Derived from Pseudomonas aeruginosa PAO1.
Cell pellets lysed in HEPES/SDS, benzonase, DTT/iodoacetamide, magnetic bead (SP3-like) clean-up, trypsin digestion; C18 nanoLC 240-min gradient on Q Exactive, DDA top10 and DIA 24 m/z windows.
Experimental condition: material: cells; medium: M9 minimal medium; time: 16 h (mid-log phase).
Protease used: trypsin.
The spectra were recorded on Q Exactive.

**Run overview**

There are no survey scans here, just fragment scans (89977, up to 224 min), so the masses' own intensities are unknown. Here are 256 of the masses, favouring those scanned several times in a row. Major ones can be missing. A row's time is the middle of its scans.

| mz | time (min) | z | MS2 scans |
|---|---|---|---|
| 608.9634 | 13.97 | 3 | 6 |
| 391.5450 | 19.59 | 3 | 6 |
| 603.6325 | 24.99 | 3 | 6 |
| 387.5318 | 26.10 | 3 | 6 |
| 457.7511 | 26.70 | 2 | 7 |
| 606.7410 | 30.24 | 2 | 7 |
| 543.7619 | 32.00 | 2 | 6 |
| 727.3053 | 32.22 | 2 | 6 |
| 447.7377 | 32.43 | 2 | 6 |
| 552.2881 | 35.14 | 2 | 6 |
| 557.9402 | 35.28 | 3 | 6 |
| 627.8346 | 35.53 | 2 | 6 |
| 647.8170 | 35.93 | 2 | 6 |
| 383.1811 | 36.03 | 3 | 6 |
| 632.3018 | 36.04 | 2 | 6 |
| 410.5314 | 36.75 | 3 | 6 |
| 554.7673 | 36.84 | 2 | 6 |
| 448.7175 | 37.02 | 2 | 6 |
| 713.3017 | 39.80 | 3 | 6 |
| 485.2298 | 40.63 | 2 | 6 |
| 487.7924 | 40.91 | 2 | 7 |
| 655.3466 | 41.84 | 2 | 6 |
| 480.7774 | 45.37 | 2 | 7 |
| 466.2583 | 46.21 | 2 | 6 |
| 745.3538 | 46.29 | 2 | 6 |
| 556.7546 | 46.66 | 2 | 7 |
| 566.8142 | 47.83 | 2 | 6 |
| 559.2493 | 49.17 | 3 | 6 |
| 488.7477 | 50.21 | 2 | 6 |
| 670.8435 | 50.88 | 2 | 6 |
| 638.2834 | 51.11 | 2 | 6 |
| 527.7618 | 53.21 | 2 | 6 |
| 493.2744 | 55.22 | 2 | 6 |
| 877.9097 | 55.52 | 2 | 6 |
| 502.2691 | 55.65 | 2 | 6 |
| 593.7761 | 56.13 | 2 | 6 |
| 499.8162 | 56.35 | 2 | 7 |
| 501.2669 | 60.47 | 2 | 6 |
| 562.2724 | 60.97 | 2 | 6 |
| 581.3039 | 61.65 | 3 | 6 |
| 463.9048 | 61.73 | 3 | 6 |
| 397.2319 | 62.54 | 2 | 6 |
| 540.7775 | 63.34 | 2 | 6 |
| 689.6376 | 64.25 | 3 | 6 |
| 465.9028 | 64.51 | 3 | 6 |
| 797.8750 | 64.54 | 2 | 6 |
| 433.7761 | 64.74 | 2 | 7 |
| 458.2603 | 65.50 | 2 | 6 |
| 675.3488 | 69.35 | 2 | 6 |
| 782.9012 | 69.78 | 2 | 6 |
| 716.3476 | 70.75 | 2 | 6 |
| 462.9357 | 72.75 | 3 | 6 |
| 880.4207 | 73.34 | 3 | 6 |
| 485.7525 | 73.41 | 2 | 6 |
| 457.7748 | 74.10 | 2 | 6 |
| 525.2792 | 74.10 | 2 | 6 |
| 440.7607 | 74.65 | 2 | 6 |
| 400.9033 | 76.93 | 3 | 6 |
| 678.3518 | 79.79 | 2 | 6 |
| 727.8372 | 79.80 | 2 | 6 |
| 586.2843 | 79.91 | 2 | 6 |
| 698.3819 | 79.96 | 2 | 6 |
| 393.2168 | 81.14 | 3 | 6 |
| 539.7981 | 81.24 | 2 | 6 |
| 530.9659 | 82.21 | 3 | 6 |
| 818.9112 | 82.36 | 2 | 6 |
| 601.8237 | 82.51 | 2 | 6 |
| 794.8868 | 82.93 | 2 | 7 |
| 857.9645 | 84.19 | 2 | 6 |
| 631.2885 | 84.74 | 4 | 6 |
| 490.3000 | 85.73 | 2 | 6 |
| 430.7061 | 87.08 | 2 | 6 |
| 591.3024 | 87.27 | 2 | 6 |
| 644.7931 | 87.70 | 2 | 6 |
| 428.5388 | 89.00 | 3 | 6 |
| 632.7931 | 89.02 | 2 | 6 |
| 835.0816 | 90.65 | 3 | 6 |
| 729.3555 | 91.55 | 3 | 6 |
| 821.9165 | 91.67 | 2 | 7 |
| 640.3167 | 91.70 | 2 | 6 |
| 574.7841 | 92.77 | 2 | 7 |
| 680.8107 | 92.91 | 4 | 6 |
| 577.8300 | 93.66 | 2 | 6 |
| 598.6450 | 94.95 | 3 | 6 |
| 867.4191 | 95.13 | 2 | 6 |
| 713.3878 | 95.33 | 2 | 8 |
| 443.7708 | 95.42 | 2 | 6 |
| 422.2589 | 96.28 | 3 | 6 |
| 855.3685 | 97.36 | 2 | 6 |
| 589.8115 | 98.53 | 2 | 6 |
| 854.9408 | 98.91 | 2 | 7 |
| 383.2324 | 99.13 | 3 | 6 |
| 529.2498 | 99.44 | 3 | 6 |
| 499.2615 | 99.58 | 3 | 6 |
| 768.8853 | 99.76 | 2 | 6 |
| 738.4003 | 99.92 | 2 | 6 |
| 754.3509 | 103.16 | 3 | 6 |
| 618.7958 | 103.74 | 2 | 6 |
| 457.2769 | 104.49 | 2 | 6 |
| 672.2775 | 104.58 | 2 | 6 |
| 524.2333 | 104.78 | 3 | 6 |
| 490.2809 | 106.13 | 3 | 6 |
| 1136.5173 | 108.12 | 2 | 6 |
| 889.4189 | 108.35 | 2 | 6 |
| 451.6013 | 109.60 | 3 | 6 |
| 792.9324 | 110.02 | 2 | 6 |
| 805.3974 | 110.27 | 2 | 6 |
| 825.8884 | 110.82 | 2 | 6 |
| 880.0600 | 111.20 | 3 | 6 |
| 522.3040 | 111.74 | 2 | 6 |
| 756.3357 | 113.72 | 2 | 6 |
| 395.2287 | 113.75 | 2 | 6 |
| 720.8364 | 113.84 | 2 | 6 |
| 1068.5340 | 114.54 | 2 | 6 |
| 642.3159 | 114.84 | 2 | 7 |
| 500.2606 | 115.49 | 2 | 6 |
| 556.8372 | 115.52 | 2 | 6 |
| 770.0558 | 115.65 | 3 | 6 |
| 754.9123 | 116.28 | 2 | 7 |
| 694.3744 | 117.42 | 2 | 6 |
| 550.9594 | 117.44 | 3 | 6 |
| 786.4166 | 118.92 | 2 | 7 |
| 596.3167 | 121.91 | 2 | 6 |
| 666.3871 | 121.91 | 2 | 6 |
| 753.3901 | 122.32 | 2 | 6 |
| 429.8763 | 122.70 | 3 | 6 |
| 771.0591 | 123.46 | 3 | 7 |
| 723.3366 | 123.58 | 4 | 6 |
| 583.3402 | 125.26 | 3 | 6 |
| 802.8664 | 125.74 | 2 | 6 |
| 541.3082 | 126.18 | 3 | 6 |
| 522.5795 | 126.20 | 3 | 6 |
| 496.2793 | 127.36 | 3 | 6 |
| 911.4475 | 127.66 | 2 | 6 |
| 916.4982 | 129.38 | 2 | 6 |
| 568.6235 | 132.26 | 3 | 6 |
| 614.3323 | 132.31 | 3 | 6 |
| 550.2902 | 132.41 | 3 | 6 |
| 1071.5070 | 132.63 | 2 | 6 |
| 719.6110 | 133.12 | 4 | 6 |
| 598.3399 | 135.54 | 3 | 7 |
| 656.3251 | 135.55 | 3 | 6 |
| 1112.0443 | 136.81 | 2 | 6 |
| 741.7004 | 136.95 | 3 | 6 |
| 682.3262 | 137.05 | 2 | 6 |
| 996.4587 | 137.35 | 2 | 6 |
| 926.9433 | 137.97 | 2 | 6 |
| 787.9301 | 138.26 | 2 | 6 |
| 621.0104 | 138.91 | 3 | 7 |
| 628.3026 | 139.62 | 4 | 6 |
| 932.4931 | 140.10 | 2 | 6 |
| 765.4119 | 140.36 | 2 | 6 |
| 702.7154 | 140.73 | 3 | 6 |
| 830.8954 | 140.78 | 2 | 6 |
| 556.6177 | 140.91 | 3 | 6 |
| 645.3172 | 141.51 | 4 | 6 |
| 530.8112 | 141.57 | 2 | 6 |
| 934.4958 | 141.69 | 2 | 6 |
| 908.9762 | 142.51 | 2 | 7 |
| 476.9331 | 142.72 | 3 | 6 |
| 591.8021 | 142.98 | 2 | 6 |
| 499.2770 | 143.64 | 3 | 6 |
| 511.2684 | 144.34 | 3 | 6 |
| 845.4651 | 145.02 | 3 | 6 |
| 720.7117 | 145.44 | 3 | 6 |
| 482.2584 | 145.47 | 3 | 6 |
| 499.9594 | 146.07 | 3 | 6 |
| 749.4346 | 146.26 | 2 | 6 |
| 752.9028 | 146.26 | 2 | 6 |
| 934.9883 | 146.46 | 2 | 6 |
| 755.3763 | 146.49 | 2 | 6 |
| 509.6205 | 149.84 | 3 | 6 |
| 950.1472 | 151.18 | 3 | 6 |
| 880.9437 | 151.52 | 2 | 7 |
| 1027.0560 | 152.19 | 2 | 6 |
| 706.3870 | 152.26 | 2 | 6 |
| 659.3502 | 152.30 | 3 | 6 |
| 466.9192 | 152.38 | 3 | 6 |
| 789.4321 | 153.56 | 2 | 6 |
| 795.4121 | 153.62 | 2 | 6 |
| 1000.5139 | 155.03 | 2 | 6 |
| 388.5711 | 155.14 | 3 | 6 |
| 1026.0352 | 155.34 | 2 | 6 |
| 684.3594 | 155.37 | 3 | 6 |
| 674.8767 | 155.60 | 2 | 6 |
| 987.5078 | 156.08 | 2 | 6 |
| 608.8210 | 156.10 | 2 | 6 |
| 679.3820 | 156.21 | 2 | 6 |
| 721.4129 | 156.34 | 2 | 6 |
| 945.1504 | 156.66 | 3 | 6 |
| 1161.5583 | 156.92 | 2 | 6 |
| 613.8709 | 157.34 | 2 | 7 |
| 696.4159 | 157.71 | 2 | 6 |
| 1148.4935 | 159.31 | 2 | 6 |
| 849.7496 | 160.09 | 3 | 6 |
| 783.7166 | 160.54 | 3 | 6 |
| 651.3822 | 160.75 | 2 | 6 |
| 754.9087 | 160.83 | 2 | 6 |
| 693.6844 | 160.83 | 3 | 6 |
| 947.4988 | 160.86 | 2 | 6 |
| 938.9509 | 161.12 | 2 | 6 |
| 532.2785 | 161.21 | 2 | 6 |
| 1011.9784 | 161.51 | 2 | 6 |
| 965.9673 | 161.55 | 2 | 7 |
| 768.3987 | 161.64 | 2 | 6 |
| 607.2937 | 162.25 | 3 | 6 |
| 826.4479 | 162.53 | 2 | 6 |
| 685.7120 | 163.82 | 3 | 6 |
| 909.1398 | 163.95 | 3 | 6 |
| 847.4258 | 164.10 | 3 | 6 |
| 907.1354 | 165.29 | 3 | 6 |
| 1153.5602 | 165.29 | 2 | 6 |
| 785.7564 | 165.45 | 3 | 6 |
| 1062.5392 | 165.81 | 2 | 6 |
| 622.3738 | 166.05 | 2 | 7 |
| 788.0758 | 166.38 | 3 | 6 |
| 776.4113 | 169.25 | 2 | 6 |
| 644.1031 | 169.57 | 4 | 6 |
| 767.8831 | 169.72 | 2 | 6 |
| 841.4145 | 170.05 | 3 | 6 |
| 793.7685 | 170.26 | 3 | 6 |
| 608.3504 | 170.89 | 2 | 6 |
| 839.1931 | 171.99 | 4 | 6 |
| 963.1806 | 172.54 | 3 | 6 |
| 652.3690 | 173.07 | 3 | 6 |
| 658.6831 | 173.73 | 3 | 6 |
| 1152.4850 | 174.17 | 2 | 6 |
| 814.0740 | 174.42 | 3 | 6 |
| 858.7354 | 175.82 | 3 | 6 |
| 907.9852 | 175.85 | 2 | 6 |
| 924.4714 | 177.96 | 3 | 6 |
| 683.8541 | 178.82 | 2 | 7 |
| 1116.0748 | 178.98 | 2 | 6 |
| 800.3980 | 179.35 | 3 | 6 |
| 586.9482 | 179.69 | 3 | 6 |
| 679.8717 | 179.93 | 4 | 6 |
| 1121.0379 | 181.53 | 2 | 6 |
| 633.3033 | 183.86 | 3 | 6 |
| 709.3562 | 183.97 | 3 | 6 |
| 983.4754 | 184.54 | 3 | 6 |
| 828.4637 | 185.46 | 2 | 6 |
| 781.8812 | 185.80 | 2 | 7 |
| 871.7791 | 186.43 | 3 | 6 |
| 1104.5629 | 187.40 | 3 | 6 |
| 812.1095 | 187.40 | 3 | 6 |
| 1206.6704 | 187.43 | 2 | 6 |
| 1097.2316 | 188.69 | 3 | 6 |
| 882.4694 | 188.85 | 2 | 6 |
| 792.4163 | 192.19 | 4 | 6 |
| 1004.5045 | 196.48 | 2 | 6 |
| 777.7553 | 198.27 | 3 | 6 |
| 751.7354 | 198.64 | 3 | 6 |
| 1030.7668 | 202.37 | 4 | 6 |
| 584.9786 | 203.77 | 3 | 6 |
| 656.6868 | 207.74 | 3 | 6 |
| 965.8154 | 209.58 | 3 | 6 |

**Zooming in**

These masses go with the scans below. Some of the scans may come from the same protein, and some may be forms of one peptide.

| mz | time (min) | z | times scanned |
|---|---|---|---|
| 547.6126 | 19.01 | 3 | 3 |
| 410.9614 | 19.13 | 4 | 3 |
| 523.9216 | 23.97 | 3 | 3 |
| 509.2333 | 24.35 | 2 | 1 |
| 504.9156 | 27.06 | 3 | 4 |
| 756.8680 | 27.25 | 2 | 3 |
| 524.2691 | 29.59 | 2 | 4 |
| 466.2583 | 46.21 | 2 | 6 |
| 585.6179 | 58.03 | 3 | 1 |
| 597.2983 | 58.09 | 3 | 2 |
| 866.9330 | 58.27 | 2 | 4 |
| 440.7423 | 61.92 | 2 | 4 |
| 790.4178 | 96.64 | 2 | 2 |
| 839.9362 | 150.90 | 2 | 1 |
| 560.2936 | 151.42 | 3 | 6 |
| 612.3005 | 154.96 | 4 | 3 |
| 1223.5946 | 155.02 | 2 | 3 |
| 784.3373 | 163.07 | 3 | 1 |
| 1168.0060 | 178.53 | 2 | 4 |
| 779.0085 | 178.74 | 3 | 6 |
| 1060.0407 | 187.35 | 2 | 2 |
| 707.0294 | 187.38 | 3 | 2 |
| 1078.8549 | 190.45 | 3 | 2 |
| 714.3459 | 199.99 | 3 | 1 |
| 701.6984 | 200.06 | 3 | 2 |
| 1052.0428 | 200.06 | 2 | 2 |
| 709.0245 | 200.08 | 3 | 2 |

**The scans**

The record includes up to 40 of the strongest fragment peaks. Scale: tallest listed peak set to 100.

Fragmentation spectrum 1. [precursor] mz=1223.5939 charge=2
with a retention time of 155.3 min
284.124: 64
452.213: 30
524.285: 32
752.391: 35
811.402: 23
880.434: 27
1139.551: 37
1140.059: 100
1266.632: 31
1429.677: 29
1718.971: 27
Best hit: PAPADLSIDHYGLTGADLDTTFR
Confidence: 90%
Protein: 2-oxoglutarate dehydrogenase E1 component (sucA, Q9I3D3)
Fragment assignments: 284.12 internal PAD; 1139.55 y21^2; 752.39 y6; 524.29 y4; 1266.63 y12; 452.21 b5; 1429.68 y13; 880.43 b9

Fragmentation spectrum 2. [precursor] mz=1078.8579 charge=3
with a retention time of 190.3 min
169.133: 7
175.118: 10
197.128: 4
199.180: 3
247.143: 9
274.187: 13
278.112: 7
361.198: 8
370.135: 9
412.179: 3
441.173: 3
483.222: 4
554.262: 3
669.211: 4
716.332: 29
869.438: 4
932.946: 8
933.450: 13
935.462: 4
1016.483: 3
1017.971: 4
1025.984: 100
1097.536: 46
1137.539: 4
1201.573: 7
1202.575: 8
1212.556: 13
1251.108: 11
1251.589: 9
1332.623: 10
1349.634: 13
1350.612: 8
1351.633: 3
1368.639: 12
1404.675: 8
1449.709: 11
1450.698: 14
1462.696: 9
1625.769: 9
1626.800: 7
Best hit: LSGGNAAYVEELYELYLHDPNAVPEEWR
Confidence: 90%
Protein: 2-oxoglutarate dehydrogenase E1 component (sucA, Q9I3D3)
Fragment assignments: 1097.54 y9; 716.33 y5; 1212.56 y10; 1349.63 y11; 1251.11 y20^2; 175.12 y1; 1332.62 y21^2; 1625.77 y13; 1462.70 y12; 1251.59 b23-17^2; 361.20 y2; 1350.61 b13-17; 1201.57 y19^2; 169.13 internal VP-28; 483.22 b6-17; 197.13 internal VP; 554.26 b7-17; 412.18 b5-17

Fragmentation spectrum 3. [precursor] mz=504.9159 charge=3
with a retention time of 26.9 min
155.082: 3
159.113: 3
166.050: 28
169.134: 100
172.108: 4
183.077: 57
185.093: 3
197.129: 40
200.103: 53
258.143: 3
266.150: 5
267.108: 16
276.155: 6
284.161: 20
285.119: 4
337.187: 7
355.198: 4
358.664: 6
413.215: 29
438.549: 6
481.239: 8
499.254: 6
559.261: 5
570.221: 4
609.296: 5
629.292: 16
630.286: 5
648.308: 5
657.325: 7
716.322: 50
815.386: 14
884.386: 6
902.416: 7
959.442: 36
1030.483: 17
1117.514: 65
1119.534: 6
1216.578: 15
Best hit: AQPVSAGSVSSEHEK
Confidence: 99%
Protein: 2-oxoglutarate dehydrogenase E1 component (sucA, Q9I3D3)
Fragment assignments: 169.13 internal PV-28; 1117.51 y11; 183.08 b2-17; 200.10 b2; 716.32 y6; 197.13 internal PV; 959.44 y9; 413.22 y3; 284.16 internal PVS; 1030.48 y10; 267.11 internal EH; 629.29 y5; 1216.58 y12; 815.39 y7; 481.24 y14^3; 902.42 y8; 657.33 y13^2; 358.66 y6^2; 499.25 internal PVSAGS; 438.55 y13^3; 276.16 y2; 266.15 internal PVS-18; 559.26 y11^2; 648.31 y13-18^2; 172.11 a2; 355.20 internal PVSA; 258.14 y2-18

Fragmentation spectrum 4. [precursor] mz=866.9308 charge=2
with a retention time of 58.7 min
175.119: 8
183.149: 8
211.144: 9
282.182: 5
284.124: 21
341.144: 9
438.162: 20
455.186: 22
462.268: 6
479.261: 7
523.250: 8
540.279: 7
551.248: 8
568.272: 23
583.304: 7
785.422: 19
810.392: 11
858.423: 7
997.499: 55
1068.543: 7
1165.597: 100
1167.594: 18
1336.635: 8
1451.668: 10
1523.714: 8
Best hit: LPADGNPAPDVSHSTVR
Confidence: 99%
Protein: 2-oxoglutarate dehydrogenase E1 component (sucA, Q9I3D3)
Fragment assignments: 1165.60 y11; 997.50 y9; 568.27 b6; 455.19 internal PADGN; 284.12 internal PAD; 785.42 y7; 810.39 y16^2; 1451.67 y14; 211.14 b2; 341.14 internal PADG; 1336.64 y13; 175.12 y1; 551.25 b6-17; 183.15 a2; 540.28 a6; 858.42 prec-17^2; 1068.54 y10; 583.30 y11^2; 462.27 y4; 282.18 b3

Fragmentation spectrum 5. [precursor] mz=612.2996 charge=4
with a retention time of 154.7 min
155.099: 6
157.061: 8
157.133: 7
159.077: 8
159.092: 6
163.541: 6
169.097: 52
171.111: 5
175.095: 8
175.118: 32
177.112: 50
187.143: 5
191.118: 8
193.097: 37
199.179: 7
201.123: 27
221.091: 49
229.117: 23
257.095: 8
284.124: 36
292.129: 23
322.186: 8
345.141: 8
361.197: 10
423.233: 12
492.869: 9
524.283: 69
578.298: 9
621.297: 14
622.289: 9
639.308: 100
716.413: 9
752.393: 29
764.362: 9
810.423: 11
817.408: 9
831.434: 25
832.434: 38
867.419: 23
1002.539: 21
Best hit: PAPADLSIDHYGLTGADLDTTFR
Confidence: 90%
Protein: 2-oxoglutarate dehydrogenase E1 component (sucA, Q9I3D3)
Fragment assignments: 639.31 y5; 524.28 y4; 169.10 b2; 221.09 internal YG; 193.10 internal YG-28; 284.12 internal PAD; 175.12 y1; 752.39 y6; 201.12 internal LS; 867.42 y7; 229.12 internal DL; 621.30 y5-18; 423.23 y3; 322.19 y2; 159.08 internal TG; 345.14 internal TGAD; 171.11 internal GL

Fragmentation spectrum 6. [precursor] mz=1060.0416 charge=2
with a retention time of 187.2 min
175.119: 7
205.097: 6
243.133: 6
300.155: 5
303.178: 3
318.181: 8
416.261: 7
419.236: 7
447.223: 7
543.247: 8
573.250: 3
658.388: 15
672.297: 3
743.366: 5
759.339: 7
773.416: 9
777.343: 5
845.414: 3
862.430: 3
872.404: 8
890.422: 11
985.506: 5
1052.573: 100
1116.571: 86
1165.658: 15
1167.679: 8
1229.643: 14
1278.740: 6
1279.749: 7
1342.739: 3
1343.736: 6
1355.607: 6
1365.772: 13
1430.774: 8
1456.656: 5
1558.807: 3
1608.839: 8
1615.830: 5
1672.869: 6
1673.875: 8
Best hit: FGLEGGESLIPM(+15.99)VDEIIQR
Confidence: 99%
Protein: 2-oxoglutarate dehydrogenase E1 component (sucA, Q9I3D3)
Fragment assignments: 1052.57 y9-64; 1116.57 y9; 658.39 y5; 1165.66 y10-64; 1365.77 y12-64; 890.42 b9; 773.42 y6; 1673.88 y15 M+1; 318.18 b3; 1279.75 y11-64 M+1; 175.12 y1; 447.22 b4; 416.26 y3; 205.10 b2; 1278.74 y11-64; 243.13 internal LE; 1672.87 y15; 985.51 b10-18; 1615.83 y14; 777.34 b8; 300.16 internal GLE; 862.43 a9; 1342.74 y11; 303.18 y2; 672.30 b7-18; 1558.81 y13

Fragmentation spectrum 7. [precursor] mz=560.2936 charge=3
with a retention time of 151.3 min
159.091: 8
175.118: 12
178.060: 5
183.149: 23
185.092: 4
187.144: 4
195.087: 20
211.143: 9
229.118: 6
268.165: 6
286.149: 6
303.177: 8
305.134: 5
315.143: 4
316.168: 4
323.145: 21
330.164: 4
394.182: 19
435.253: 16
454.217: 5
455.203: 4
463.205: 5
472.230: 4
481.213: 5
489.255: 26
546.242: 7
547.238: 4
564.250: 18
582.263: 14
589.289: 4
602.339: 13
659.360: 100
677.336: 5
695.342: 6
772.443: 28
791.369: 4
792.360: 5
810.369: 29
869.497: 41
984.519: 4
Best hit: GHQASTLDPLGLWQR
Confidence: 99%
Protein: 2-oxoglutarate dehydrogenase E1 component (sucA, Q9I3D3)
Fragment assignments: 659.36 y5; 869.50 y7; 810.37 b8; 772.44 y6; 489.26 y3; 183.15 internal PL-28; 323.15 b3; 195.09 b2; 394.18 b4; 564.25 b6-18; 435.25 y7^2; 582.26 b6; 602.34 y4; 175.12 y1; 211.14 internal PL; 303.18 y2; 159.09 immonium W; 268.17 internal PLG; 286.15 y2-17; 695.34 b7; 229.12 internal LD; 677.34 b7-18; 463.21 b5-18; 305.13 b3-18; 792.36 b8-18; 481.21 b5; 454.22 b9^2; 315.14 internal WQ; 984.52 y8; 472.23 y3-17; 330.16 internal TLD

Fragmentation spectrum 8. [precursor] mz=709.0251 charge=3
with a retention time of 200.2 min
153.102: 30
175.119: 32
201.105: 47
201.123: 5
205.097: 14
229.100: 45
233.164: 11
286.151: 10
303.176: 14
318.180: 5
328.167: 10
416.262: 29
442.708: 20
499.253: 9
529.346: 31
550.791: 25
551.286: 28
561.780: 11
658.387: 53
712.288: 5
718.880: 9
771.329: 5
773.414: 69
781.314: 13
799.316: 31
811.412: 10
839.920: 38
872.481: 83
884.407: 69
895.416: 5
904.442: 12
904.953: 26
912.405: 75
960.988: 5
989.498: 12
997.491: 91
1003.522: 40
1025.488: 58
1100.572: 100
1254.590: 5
Compared with scan 6, the neutral mass is about 5.98 Da heavier. Recurring here: that scan's b2, b3, y1, y2, y3, y5 and y6.
Best hit: FGLEGGESLIPMVDEIIQR + a sodium ion in place of a proton (+21.982 Da) (site open)
Confidence: 90%
Protein: 2-oxoglutarate dehydrogenase E1 component (sucA, Q9I3D3)
Fragment assignments: 1100.57 y9; 997.49 a10; 872.48 y7; 912.41 b9; 773.41 y6; 884.41 a9; 1025.49 b10; 658.39 y5; 201.11 internal PM-28; 229.10 internal PM; 1003.52 y8; 839.92 y15^2; 175.12 y1; 529.35 y4; 799.32 b8; 416.26 y3; 550.79 y9^2; 205.10 b2; 303.18 y2; 781.31 b8-18; 904.44 y16^2; 989.50 y18^2; 811.41 y14^2; 286.15 y2-17; 328.17 internal PMV; 771.33 a8; 960.99 y17^2; 318.18 b3; 712.29 b7; 201.12 internal SL

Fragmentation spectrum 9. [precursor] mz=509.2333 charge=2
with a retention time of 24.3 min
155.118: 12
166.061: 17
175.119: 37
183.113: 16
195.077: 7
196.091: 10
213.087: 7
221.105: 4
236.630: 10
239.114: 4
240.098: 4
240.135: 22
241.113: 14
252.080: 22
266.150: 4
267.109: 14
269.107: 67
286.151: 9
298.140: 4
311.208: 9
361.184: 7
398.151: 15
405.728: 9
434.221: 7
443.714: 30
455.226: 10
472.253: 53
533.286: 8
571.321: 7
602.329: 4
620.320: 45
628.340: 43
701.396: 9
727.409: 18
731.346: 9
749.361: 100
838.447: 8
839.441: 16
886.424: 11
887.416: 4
Best hit: MHESVMQR
Confidence: 99%
Protein: 2-oxoglutarate dehydrogenase E1 component (sucA, Q9I3D3)
Fragment assignments: 749.36 y6; 269.11 b2; 620.32 y5; 175.12 y1; 443.71 y7^2; 398.15 b3; 267.11 internal HE; 241.11 a2; 886.42 y7; 731.35 y6-18; 286.15 y2-17; 533.29 y4; 434.22 y3; 239.11 internal HE-28

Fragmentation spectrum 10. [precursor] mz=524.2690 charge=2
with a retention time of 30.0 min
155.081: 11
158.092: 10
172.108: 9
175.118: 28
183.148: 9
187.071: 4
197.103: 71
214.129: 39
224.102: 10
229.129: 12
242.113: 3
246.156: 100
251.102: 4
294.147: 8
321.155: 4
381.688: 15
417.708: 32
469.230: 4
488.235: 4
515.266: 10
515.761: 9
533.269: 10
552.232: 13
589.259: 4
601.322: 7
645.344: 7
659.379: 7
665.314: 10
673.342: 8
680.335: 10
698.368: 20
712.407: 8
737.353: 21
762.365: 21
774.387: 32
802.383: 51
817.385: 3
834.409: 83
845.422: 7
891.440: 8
Best hit: GRPGFSAEAR
Confidence: 99%
Protein: 2-oxoglutarate dehydrogenase E1 component (sucA, Q9I3D3)
Fragment assignments: 246.16 y2; 834.41 y8; 197.10 b2-17; 802.38 b8; 214.13 b2; 417.71 y8^2; 774.39 a8; 175.12 y1; 737.35 y7; 229.13 y2-17; 155.08 internal PG; 515.27 b5; 533.27 y5; 158.09 y1-17; 680.34 y6; 515.76 prec-17^2; 673.34 b7; 645.34 a7; 589.26 internal PGFSAE; 817.39 y8-17

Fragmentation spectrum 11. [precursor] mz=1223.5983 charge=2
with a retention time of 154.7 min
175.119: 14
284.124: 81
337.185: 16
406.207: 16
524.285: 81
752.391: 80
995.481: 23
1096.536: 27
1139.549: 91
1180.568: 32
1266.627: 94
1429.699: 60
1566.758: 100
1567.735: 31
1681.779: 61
Same precursor as scan 1. Recurring here: scan 1's y4, y6, y12, y13 and y21^2.
Best hit: PAPADLSIDHYGLTGADLDTTFR
Confidence: 99%
Protein: 2-oxoglutarate dehydrogenase E1 component (sucA, Q9I3D3)
Fragment assignments: 1566.76 y14; 1266.63 y12; 1139.55 y21^2; 284.12 internal PAD; 524.29 y4; 752.39 y6; 1681.78 y15; 1429.70 y13; 1180.57 b11; 1096.54 y10; 995.48 y9; 406.21 y3-17; 337.19 b4; 175.12 y1

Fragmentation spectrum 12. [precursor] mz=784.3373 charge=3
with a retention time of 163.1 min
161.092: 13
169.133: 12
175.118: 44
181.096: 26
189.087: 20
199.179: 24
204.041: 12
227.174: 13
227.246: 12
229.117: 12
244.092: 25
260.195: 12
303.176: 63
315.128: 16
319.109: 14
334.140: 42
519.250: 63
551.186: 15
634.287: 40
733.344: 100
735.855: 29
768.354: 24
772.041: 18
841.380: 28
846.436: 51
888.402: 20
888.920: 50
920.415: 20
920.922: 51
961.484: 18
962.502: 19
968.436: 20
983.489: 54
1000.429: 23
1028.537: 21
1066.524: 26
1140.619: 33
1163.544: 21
Best hit: STYC(+57.02)GTFGAEFM(+15.99)HIVDSEQR
Confidence: 99%
Protein: 2-oxoglutarate dehydrogenase E1 component (sucA, Q9I3D3)
Fragment assignments: 733.34 y6; 519.25 y4; 303.18 y2; 983.49 y8; 846.44 y7; 175.12 y1; 334.14 b3-18; 841.38 y14^2; 1066.52 y9-64; 1000.43 y17^2; 189.09 b2; 920.42 y16^2; 968.44 y17-64^2; 551.19 b5-18; 161.09 a2

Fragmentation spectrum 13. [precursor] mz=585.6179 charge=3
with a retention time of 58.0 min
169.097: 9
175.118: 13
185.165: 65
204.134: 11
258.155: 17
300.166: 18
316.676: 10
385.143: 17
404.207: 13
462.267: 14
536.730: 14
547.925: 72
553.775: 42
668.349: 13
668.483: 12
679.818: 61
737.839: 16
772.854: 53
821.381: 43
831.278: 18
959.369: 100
Best hit: LPADGNPAPDVSHSTVR plus a sodium ion in place of a proton (+21.982 Da), site not determined
Confidence: 40%
Other contenders: none of these - 60%
Protein: 2-oxoglutarate dehydrogenase E1 component (sucA, Q9I3D3), if the peptide is right
Fragment assignments: 547.93 y16^3; 679.82 y13^2; 772.85 y15^2; 821.38 y16^2; 300.17 y5^2; 462.27 y4; 668.35 y6-18; 175.12 y1

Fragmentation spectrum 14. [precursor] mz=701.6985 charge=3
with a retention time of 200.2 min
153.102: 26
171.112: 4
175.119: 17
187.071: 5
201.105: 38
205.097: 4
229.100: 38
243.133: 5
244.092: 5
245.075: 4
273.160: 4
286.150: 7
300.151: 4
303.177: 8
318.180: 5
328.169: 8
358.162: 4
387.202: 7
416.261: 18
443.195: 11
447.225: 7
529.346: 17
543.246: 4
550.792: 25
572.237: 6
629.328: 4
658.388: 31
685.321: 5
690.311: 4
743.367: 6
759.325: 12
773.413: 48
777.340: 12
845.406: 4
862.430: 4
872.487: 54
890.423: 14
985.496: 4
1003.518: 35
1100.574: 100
Relative to scan 6, the neutral mass is about 15.99 Da lighter. The peaks in common include that scan's b4, b8, b9, y1, y2, y3, y5 and y6.
Best hit: FGLEGGESLIPMVDEIIQR
Confidence: 99%
Protein: 2-oxoglutarate dehydrogenase E1 component (sucA, Q9I3D3)
Fragment assignments: 872.49 y7; 773.41 y6; 229.10 internal PM; 201.11 internal PM-28; 1003.52 b10; 658.39 y5; 550.79 y9^2; 416.26 y3; 529.35 y4; 175.12 y1; 890.42 b9; 759.33 b8-18; 777.34 b8; 443.20 internal PMVD; 328.17 internal PMV; 303.18 y2; 447.23 b4; 286.15 y2-17; 572.24 internal PMVDE; 685.32 internal PMVDEI; 318.18 b3; 244.09 internal EGG; 243.13 internal LE; 187.07 internal EG; 862.43 a9; 205.10 b2; 690.31 b7; 985.50 b10-18; 245.08 internal DE; 358.16 internal DEI; 171.11 internal GL

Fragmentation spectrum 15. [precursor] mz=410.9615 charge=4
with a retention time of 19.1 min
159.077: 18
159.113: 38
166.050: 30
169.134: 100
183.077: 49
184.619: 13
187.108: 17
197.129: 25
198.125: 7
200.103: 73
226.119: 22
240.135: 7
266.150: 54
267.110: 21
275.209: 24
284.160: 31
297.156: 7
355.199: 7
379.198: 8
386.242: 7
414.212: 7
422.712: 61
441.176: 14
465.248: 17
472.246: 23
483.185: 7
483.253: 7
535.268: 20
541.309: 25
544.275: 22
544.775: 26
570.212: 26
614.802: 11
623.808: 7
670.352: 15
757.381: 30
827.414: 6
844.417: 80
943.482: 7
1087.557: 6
Compared with scan 3, the neutral mass is about 128.09 Da heavier. Shared peaks include that scan's b2. Shifted by that mass, divided by the ion's charge: that scan's y3 to 541.31 (y4 here), y5 to 757.38 (y6 here), y6 to 844.42 (y7 here), y6^2 to 422.71 (y7^2 here), y7 to 943.48 (y8 here).
Best hit: AQPVSAGSVSSEHEKK
Confidence: 99%
Protein: 2-oxoglutarate dehydrogenase E1 component (sucA, Q9I3D3)
Fragment assignments: 169.13 internal PV-28; 844.42 y7; 200.10 b2; 422.71 y7^2; 266.15 internal PVS-18; 183.08 b2-17; 159.11 internal VS-28; 284.16 internal PVS; 757.38 y6; 544.78 y10^2 M+1; 197.13 internal PV; 541.31 y4; 275.21 y2; 472.25 y8^2; 544.28 y10^2; 226.12 internal QP; 267.11 internal EH; 535.27 y10-18^2; 159.08 internal SA; 465.25 b5-18; 187.11 internal VS; 670.35 y5; 441.18 internal SSEH; 379.20 y6^2; 943.48 y8; 297.16 b3; 355.20 internal PVSA; 198.13 internal QP-28; 483.25 b5; 386.24 y3-18; 483.19 internal SEHE

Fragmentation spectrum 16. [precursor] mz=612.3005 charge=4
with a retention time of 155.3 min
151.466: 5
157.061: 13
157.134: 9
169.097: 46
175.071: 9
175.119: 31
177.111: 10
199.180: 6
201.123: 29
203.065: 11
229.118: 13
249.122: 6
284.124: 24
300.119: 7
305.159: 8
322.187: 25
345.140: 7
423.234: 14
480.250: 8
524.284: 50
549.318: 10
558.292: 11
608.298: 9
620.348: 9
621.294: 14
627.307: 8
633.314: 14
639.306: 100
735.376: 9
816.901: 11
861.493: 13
Same precursor as scan 5. The peaks in common include that scan's b2, y1, y2, y3, y4 and y5.
Best hit: PAPADLSIDHYGLTGADLDTTFR
Confidence: 90%
Protein: 2-oxoglutarate dehydrogenase E1 component (sucA, Q9I3D3)
Fragment assignments: 639.31 y5; 524.28 y4; 169.10 b2; 175.12 y1; 201.12 internal LS; 322.19 y2; 284.12 internal PAD; 621.29 y5-18; 423.23 y3; 229.12 internal DL; 305.16 y2-17; 345.14 internal TGAD; 249.12 internal TF

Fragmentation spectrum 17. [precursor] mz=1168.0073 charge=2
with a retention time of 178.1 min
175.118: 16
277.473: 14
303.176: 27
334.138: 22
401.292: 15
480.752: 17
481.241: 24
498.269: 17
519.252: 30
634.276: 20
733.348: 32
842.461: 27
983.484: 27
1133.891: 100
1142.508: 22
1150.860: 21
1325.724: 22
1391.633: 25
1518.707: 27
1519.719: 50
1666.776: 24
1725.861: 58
Relative to scan 12, the neutral mass is about 15.99 Da lighter. Recurring here: scan 12's y1, y2, y4, y6 and y8.
Best hit: STYC(+57.02)GTFGAEFMHIVDSEQR
Confidence: 90%
Protein: 2-oxoglutarate dehydrogenase E1 component (sucA, Q9I3D3)
Fragment assignments: 1519.72 y13 M+1; 733.35 y6; 519.25 y4; 303.18 y2; 1518.71 y13; 983.48 y8; 334.14 b3-18; 634.28 y5; 175.12 y1

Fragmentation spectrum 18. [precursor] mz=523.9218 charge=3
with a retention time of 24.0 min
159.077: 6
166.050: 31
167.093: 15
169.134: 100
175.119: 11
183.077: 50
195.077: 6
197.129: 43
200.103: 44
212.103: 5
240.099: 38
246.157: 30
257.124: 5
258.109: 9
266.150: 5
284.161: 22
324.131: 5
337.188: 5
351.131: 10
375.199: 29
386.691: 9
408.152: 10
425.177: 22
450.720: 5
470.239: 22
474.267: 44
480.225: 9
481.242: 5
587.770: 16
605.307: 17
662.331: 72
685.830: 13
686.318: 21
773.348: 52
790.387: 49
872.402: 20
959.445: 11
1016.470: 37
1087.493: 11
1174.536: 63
Compared with scan 3, this peptide measures about 57.02 Da heavier. The peaks in common include scan 3's b2. Shifted by that mass: that scan's y3 to 470.24, y5 to 686.32, y6 to 773.35, y7 to 872.40, y8 to 959.45.
Best hit: AQPVSAGSVSSEH(+57.02)EK
Confidence: 70%
Other contenders: none of these - 30%
Protein: 2-oxoglutarate dehydrogenase E1 component (sucA, Q9I3D3), if the peptide is right
Fragment assignments: 1174.54 y11; 773.35 y6; 183.08 b2-17; 200.10 b2; 1016.47 y9; 470.24 y3; 284.16 internal PVS; 686.32 y5; 872.40 y7; 587.77 y11^2; 685.83 y13^2; 1087.49 y10; 959.45 y8; 480.23 y8^2; 266.15 internal PVS-18

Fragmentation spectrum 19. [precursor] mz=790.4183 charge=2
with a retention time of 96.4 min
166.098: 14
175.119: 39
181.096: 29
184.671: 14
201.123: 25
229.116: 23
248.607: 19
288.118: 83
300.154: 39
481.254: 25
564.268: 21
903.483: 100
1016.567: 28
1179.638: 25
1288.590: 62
Best hit: TGELYIGKEEATLR
Confidence: 90%
Protein: 2-oxoglutarate dehydrogenase E1 component (sucA, Q9I3D3)
Fragment assignments: 903.48 y8; 288.12 b3; 300.15 internal GEL; 175.12 y1; 1016.57 y9; 1179.64 y10; 564.27 b5

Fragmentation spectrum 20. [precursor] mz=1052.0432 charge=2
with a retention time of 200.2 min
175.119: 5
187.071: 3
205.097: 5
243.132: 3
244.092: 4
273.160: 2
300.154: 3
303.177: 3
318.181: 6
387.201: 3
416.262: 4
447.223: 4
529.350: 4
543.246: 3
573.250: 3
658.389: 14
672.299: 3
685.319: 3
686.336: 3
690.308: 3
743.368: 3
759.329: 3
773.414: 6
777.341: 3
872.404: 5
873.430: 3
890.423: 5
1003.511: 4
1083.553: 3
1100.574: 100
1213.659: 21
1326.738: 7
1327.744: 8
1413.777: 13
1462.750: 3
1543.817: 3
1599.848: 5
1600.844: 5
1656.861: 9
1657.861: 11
Same neutral mass as scan 14, at another charge and at about the same time. Shared peaks include scan 14's b9, b10, y1, y2, y3, y4, y5 and y6.
Best hit: FGLEGGESLIPMVDEIIQR
Confidence: 99%
Protein: 2-oxoglutarate dehydrogenase E1 component (sucA, Q9I3D3)
Fragment assignments: 1213.66 y10; 658.39 y5; 1413.78 y12; 1657.86 y15 M+1; 1656.86 y15; 1327.74 y11 M+1; 1326.74 y11; 318.18 b3; 773.41 y6; 1600.84 y14 M+1; 175.12 y1; 1599.85 y14; 890.42 b9; 205.10 b2; 447.22 b4; 1003.51 b10; 416.26 y3; 529.35 y4; 244.09 internal EGG; 690.31 b7; 759.33 b8-18; 303.18 y2; 187.07 internal EG; 300.15 internal GLE; 243.13 internal LE; 1083.55 y9-17; 672.30 b7-18; 777.34 b8; 685.32 internal PMVDEI

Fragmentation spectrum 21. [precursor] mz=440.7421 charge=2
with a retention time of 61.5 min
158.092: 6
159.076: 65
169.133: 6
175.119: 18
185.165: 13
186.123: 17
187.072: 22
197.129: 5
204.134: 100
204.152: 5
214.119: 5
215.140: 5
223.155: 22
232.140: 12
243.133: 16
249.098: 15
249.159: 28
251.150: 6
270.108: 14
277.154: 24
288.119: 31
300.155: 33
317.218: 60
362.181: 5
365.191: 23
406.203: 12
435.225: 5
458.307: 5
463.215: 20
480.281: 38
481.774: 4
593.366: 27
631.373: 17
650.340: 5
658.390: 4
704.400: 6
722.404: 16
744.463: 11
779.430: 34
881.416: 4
Relative to scan 19, this peptide measures about 699.35 Da lighter. Shared peaks include that scan's b3. Moved by the same mass: scan 19's y8 to 204.13 (y2 here), y9 to 317.22 (y3 here), y10 to 480.28 (y4 here).
Best hit: TGELYIGK
Confidence: 99%
Protein: 2-oxoglutarate dehydrogenase E1 component (sucA, Q9I3D3)
Fragment assignments: 204.13 y2; 159.08 b2; 317.22 y3; 480.28 y4; 779.43 y7; 300.16 internal GEL; 288.12 b3; 249.16 internal LY-28; 593.37 y5; 277.15 internal LY; 187.07 internal GE; 186.12 y2-18; 722.40 y6; 243.13 internal EL; 270.11 b3-18; 704.40 y6-18; 215.14 internal EL-28

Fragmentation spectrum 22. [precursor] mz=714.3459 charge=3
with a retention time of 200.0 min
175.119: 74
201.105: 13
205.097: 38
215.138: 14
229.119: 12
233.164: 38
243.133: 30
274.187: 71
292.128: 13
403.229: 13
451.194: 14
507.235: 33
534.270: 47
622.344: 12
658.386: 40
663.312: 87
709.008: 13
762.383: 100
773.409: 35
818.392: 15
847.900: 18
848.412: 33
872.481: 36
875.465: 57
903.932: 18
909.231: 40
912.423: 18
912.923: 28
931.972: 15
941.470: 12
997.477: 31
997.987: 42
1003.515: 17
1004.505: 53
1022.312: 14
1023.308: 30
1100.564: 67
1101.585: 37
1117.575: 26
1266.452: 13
Relative to scan 14, the neutral mass is about 37.94 Da heavier. Recurring here: that scan's b2, y1, y5, y6 and y7.
Best hit: FGLEGGESLIPMVDEIIQR with a calcium ion in place of two protons (+37.947 Da) (unlocalised)
Confidence: 90%
Protein: 2-oxoglutarate dehydrogenase E1 component (sucA, Q9I3D3)
Fragment assignments: 175.12 y1; 1100.56 y9; 658.39 y5; 205.10 b2; 872.48 y7; 773.41 y6; 997.48 y18^2; 912.92 y16^2 M+1; 912.42 y16^2; 847.90 y15^2; 1003.52 y8

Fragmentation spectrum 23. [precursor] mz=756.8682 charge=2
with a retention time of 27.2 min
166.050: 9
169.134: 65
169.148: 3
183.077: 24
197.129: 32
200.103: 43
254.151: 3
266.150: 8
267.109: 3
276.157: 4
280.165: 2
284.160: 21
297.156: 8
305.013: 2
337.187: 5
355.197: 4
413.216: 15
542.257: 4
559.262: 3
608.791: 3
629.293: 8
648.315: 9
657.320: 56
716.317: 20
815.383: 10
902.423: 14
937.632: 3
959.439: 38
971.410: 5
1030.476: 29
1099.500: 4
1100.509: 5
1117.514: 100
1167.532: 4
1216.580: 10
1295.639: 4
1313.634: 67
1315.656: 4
The same neutral mass as scan 3, at another charge and at about the same time. Shared peaks include that scan's y7, y8, y9, y10, y11, y11^2, y12 and y13^2.
Best hit: AQPVSAGSVSSEHEK
Confidence: 99%
Protein: 2-oxoglutarate dehydrogenase E1 component (sucA, Q9I3D3)
Fragment assignments: 1117.51 y11; 1313.63 y13; 169.13 internal PV-28; 657.32 y13^2; 200.10 b2; 959.44 y9; 197.13 internal PV; 1030.48 y10; 183.08 b2-17; 284.16 internal PVS; 716.32 y6; 413.22 y3; 902.42 y8; 1216.58 y12; 815.38 y7; 648.32 y13-18^2; 629.29 y5; 266.15 internal PVS-18; 297.16 b3; 1100.51 b12; 276.16 y2; 542.26 y4; 1099.50 y11-18; 355.20 internal PVSA; 1295.64 y13-18; 267.11 internal EH; 559.26 y11^2; 608.79 y12^2

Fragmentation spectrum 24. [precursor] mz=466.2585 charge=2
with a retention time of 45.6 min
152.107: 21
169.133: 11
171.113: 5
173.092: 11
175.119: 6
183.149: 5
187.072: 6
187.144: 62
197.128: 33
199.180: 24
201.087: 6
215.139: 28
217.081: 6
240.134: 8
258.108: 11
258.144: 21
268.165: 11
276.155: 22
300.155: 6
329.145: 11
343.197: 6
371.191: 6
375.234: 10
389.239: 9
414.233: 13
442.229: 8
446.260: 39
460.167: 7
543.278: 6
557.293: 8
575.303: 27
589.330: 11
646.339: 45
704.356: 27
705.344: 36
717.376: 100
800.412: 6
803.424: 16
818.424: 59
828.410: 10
Best hit: LTAAEGLEK
Confidence: 99%
Protein: 2-oxoglutarate dehydrogenase E1 component (sucA, Q9I3D3)
Fragment assignments: 717.38 y7; 187.14 a2; 818.42 y8; 646.34 y6; 446.26 y4; 197.13 b2-18; 215.14 b2; 575.30 y5; 276.16 y2; 258.14 y2-18; 258.11 internal AEG; 268.17 b3-18; 173.09 internal TA; 329.15 internal AAEG; 389.24 y3; 557.29 y5-18; 800.41 y8-18; 300.16 internal EGL; 371.19 internal AEGL; 543.28 b6; 187.07 internal EG; 201.09 internal AE; 171.11 internal GL
Likely also present: KVDVDSLR (2+), giving 175.12 y1; 343.20 b3; 375.23 y3; 589.33 y5; 704.36 y6; 803.42 y7

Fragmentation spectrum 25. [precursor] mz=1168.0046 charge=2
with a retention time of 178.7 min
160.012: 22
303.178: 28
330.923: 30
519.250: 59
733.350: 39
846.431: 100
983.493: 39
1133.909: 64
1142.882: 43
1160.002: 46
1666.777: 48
The same precursor as scan 17. Recurring here: that scan's y2, y4, y6 and y8.
Best hit: STYC(+57.02)GTFGAEFMHIVDSEQR
Confidence: 90%
Protein: 2-oxoglutarate dehydrogenase E1 component (sucA, Q9I3D3)
Fragment assignments: 846.43 y7; 519.25 y4; 983.49 y8; 733.35 y6; 303.18 y2

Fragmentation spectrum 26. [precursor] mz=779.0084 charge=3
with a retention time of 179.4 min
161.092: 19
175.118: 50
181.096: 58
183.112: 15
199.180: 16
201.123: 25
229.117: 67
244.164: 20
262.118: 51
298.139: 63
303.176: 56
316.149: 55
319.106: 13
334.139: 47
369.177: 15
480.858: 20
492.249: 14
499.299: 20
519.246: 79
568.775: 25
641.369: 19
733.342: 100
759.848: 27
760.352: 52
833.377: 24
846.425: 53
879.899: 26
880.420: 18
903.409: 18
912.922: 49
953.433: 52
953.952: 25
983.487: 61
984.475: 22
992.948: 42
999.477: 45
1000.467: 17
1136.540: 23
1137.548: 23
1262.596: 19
Same neutral mass as scan 17, in a different charge state. Recurring here: scan 17's y1, y2, y4, y6 and y8.
Best hit: STYC(+57.02)GTFGAEFMHIVDSEQR
Confidence: 90%
Protein: 2-oxoglutarate dehydrogenase E1 component (sucA, Q9I3D3)
Fragment assignments: 733.34 y6; 519.25 y4; 983.49 y8; 303.18 y2; 846.43 y7; 175.12 y1; 334.14 b3-18; 759.85 y13^2; 833.38 y14^2; 161.09 a2; 903.41 y16-18^2; 492.25 y8^2; 319.11 internal C(+57.02)GT
Likely also present: LDSLFNFVDFHQDDAAPAGVR (3+), giving 229.12 b2; 316.15 b3; 499.30 y5; 641.37 y7; 999.48 y10; 1136.54 y11

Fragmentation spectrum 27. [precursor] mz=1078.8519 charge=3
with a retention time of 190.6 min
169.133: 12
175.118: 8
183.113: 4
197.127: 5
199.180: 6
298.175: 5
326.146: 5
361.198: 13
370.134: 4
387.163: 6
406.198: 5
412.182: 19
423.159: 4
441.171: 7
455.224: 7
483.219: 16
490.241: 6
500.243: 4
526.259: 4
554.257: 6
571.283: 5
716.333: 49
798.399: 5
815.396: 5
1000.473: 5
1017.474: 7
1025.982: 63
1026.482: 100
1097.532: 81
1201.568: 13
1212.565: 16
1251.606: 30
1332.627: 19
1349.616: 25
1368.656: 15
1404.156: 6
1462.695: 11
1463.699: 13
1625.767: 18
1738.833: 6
Same precursor as scan 2 and at about the same time. The peaks in common include that scan's y5, y9, y10, y11, y12, y13, y19^2 and y21^2.
Best hit: LSGGNAAYVEELYELYLHDPNAVPEEWR
Confidence: 99%
Protein: 2-oxoglutarate dehydrogenase E1 component (sucA, Q9I3D3)
Fragment assignments: 1097.53 y9; 716.33 y5; 1251.61 b23-17^2; 1349.62 y11; 1332.63 y21^2; 412.18 b5-17; 1625.77 y13; 1212.57 y10; 483.22 b6-17; 1201.57 y19^2; 361.20 y2; 1463.70 y12 M+1; 169.13 internal VP-28; 1462.70 y12; 175.12 y1; 1738.83 y14; 490.24 y3; 554.26 b7-17; 815.40 y6; 406.20 internal ELY; 197.13 internal VP; 1000.47 y8; 571.28 b7; 500.24 b6; 183.11 b2-18

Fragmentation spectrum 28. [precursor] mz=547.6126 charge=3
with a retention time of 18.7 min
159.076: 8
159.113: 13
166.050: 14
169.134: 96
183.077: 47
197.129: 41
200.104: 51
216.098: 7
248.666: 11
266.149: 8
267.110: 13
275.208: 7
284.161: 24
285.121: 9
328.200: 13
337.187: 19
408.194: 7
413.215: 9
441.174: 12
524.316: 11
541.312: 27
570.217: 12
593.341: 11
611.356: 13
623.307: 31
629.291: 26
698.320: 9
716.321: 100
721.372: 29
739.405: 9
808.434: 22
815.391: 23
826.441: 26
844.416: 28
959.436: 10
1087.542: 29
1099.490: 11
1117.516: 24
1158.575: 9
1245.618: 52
The same neutral mass as scan 15, at another charge and at about the same time. The peaks in common include that scan's b2, y2, y4 and y7.
Best hit: AQPVSAGSVSSEHEKK
Confidence: 90%
Protein: 2-oxoglutarate dehydrogenase E1 component (sucA, Q9I3D3)
Fragment assignments: 1245.62 y12; 200.10 b2; 183.08 b2-17; 623.31 y12^2; 721.37 y14^2; 1087.54 y10; 844.42 y7; 541.31 y4; 284.16 internal PVS; 441.17 internal SSEH; 1158.58 y11; 266.15 internal PVS-18; 275.21 y2; 216.10 internal SAG

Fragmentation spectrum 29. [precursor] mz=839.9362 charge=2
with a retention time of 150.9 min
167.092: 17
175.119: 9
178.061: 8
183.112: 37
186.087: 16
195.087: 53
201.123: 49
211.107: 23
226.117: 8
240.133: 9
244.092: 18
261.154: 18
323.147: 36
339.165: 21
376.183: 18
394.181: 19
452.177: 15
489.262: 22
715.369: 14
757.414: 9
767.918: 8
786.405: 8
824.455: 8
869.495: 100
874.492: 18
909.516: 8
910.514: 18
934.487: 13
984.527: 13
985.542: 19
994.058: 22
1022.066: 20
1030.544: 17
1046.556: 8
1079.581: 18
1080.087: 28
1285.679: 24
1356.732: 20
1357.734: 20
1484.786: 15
Same neutral mass as scan 7, at another charge and at about the same time. Shared peaks include that scan's b2, b3, b4, y1, y3, y7 and y8.
Best hit: GHQASTLDPLGLWQR
Confidence: 99%
Protein: 2-oxoglutarate dehydrogenase E1 component (sucA, Q9I3D3)
Fragment assignments: 869.50 y7; 195.09 b2; 323.15 b3; 1285.68 y11; 489.26 y3; 339.17 b7-18^2; 1357.73 y12 M+1; 1356.73 y12; 394.18 b4; 1079.58 y9-18; 167.09 a2; 1484.79 y13; 984.53 y8; 175.12 y1

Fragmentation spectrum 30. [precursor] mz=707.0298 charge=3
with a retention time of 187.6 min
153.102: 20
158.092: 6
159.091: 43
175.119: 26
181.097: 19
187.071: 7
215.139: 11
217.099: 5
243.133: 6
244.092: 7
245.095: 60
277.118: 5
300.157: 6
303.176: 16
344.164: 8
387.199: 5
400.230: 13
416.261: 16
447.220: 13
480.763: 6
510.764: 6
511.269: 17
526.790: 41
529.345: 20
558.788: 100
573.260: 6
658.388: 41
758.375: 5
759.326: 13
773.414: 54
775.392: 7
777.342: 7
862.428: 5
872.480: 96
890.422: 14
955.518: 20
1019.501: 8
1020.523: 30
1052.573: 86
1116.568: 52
The same neutral mass as scan 6, in a different charge state and at about the same time. Shared peaks include scan 6's b8, b9, y1, y2, y3, y5, y6 and y9.
Best hit: FGLEGGESLIPM(+15.99)VDEIIQR
Confidence: 99%
Protein: 2-oxoglutarate dehydrogenase E1 component (sucA, Q9I3D3)
Fragment assignments: 558.79 y9^2; 872.48 y7; 1052.57 y9-64; 245.10 internal PM(+15.99); 773.41 y6; 1116.57 y9; 658.39 y5; 526.79 y9-64^2; 175.12 y1; 955.52 y8-64; 529.35 y4; 303.18 y2; 416.26 y3; 890.42 b9; 447.22 b4; 759.33 b8-18; 215.14 internal LE-28; 344.16 internal PM(+15.99)V; 244.09 internal EGG; 777.34 b8; 187.07 internal EG; 243.13 internal LE; 300.16 internal GLE; 158.09 y1-17; 862.43 a9; 217.10 internal PM(+15.99)-28

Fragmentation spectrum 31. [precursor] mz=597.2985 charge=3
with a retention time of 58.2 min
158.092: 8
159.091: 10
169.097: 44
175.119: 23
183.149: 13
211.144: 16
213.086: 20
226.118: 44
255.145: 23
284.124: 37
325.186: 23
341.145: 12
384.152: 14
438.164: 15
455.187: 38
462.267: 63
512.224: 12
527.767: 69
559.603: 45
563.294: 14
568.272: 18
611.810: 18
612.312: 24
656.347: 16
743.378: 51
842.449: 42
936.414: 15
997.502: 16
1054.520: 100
Compared with scan 4, the neutral mass is about 57.03 Da heavier. The peaks in common include scan 4's b2, b6, y1 and y4. Moved by the same mass, divided by the ion's charge: that scan's y7 to 842.45, y9 to 1054.52, y11^2 to 611.81.
Best hit: LPADGNPAPDVSH(+57.02)STVR
Confidence: 90%
Protein: 2-oxoglutarate dehydrogenase E1 component (sucA, Q9I3D3)
Fragment assignments: 1054.52 y9; 527.77 y9^2; 462.27 y4; 743.38 y6; 559.60 y16^3; 169.10 internal PA; 842.45 y7; 455.19 internal PADGN; 284.12 internal PAD; 612.31 y11^2 M+1; 175.12 y1; 213.09 internal PD; 611.81 y11^2; 568.27 b6; 211.14 b2; 656.35 y5; 384.15 internal DGNP; 183.15 a2; 341.15 internal PADG; 158.09 y1-17

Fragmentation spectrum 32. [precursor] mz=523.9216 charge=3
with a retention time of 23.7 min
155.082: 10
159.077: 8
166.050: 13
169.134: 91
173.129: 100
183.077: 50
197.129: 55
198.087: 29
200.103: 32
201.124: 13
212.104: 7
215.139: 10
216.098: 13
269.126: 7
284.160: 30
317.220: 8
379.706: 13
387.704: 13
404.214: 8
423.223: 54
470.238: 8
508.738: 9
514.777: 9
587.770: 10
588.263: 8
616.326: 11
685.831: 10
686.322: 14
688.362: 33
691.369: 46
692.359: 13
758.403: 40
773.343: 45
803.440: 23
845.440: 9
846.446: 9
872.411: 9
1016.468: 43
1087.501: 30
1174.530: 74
Against scan 3, the neutral mass is about 57.02 Da heavier. The peaks in common include that scan's b2. Shifted by that mass: scan 3's y3 to 470.24, y6 to 773.34, y7 to 872.41, y9 to 1016.47, y10 to 1087.50.
Best hit: AQPVSAGSVSSEH(+57.02)EK
Confidence: 70%
Other contenders: none of these - 30%
Protein: 2-oxoglutarate dehydrogenase E1 component (sucA, Q9I3D3), if the peptide is right
Fragment assignments: 1174.53 y11; 183.08 b2-17; 773.34 y6; 1016.47 y9; 200.10 b2; 284.16 internal PVS; 1087.50 y10; 198.09 internal SAG-18; 216.10 internal SAG; 685.83 y13^2; 587.77 y11^2; 508.74 y9^2; 872.41 y7; 470.24 y3

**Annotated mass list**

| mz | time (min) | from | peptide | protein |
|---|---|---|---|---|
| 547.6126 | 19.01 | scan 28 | AQPVSAGSVSSEHEKK | sucA |
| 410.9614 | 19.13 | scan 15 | AQPVSAGSVSSEHEKK | sucA |
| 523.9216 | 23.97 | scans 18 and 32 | AQPVSAGSVSSEH(+57.02)EK (uncertain) | sucA, if the peptide is right |
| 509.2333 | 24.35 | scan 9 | MHESVMQR | sucA |
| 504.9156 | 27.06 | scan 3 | AQPVSAGSVSSEHEK | sucA |
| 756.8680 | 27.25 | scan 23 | AQPVSAGSVSSEHEK | sucA |
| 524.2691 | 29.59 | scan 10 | GRPGFSAEAR | sucA |
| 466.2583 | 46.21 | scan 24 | LTAAEGLEK | sucA |
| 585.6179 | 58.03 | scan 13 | LPADGNPAPDVSHSTVR with a sodium ion in place of a proton (+21.982 Da); the site is not settled (only a guess) | sucA, if the peptide is right |
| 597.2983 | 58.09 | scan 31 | LPADGNPAPDVSH(+57.02)STVR | sucA |
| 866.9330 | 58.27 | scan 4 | LPADGNPAPDVSHSTVR | sucA |
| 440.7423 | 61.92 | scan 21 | TGELYIGK | sucA |
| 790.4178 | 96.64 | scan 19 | TGELYIGKEEATLR | sucA |
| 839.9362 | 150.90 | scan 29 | GHQASTLDPLGLWQR | sucA |
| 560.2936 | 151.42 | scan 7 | GHQASTLDPLGLWQR | sucA |
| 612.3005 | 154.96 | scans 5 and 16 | PAPADLSIDHYGLTGADLDTTFR | sucA |
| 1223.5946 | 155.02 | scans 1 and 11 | PAPADLSIDHYGLTGADLDTTFR | sucA |
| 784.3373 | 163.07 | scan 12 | STYC(+57.02)GTFGAEFM(+15.99)HIVDSEQR | sucA |
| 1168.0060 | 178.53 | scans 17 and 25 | STYC(+57.02)GTFGAEFMHIVDSEQR | sucA |
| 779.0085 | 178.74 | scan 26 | STYC(+57.02)GTFGAEFMHIVDSEQR | sucA |
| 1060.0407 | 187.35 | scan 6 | FGLEGGESLIPM(+15.99)VDEIIQR | sucA |
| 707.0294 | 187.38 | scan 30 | FGLEGGESLIPM(+15.99)VDEIIQR | sucA |
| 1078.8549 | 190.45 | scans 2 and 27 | LSGGNAAYVEELYELYLHDPNAVPEEWR | sucA |
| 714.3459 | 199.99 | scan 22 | FGLEGGESLIPMVDEIIQR and a calcium ion in place of two protons (+37.947 Da), position not fixed by the fragments | sucA |
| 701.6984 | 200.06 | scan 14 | FGLEGGESLIPMVDEIIQR | sucA |
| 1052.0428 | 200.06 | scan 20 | FGLEGGESLIPMVDEIIQR | sucA |
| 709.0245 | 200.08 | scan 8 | FGLEGGESLIPMVDEIIQR with a sodium ion in place of a proton (+21.982 Da) (unlocalised) | sucA |

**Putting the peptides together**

- Scans 1, 2, 3, 4, 5, 6, 7, 8, 9, 10, 11, 12, 14, 15, 16, 17, 19, 20, 21, 22, 23, 24, 25, 26, 27, 28, 29, 30 and 31: 13 peptides of 2-oxoglutarate dehydrogenase E1 component (sucA, Q9I3D3). These scans cover residues 1-8, 15-42, 48-64, 77-92, 107-158, 166-185, 197-206, 213-221 and 233-251 of its 943 residues. Scans 13, 18 and 32 may belong here too.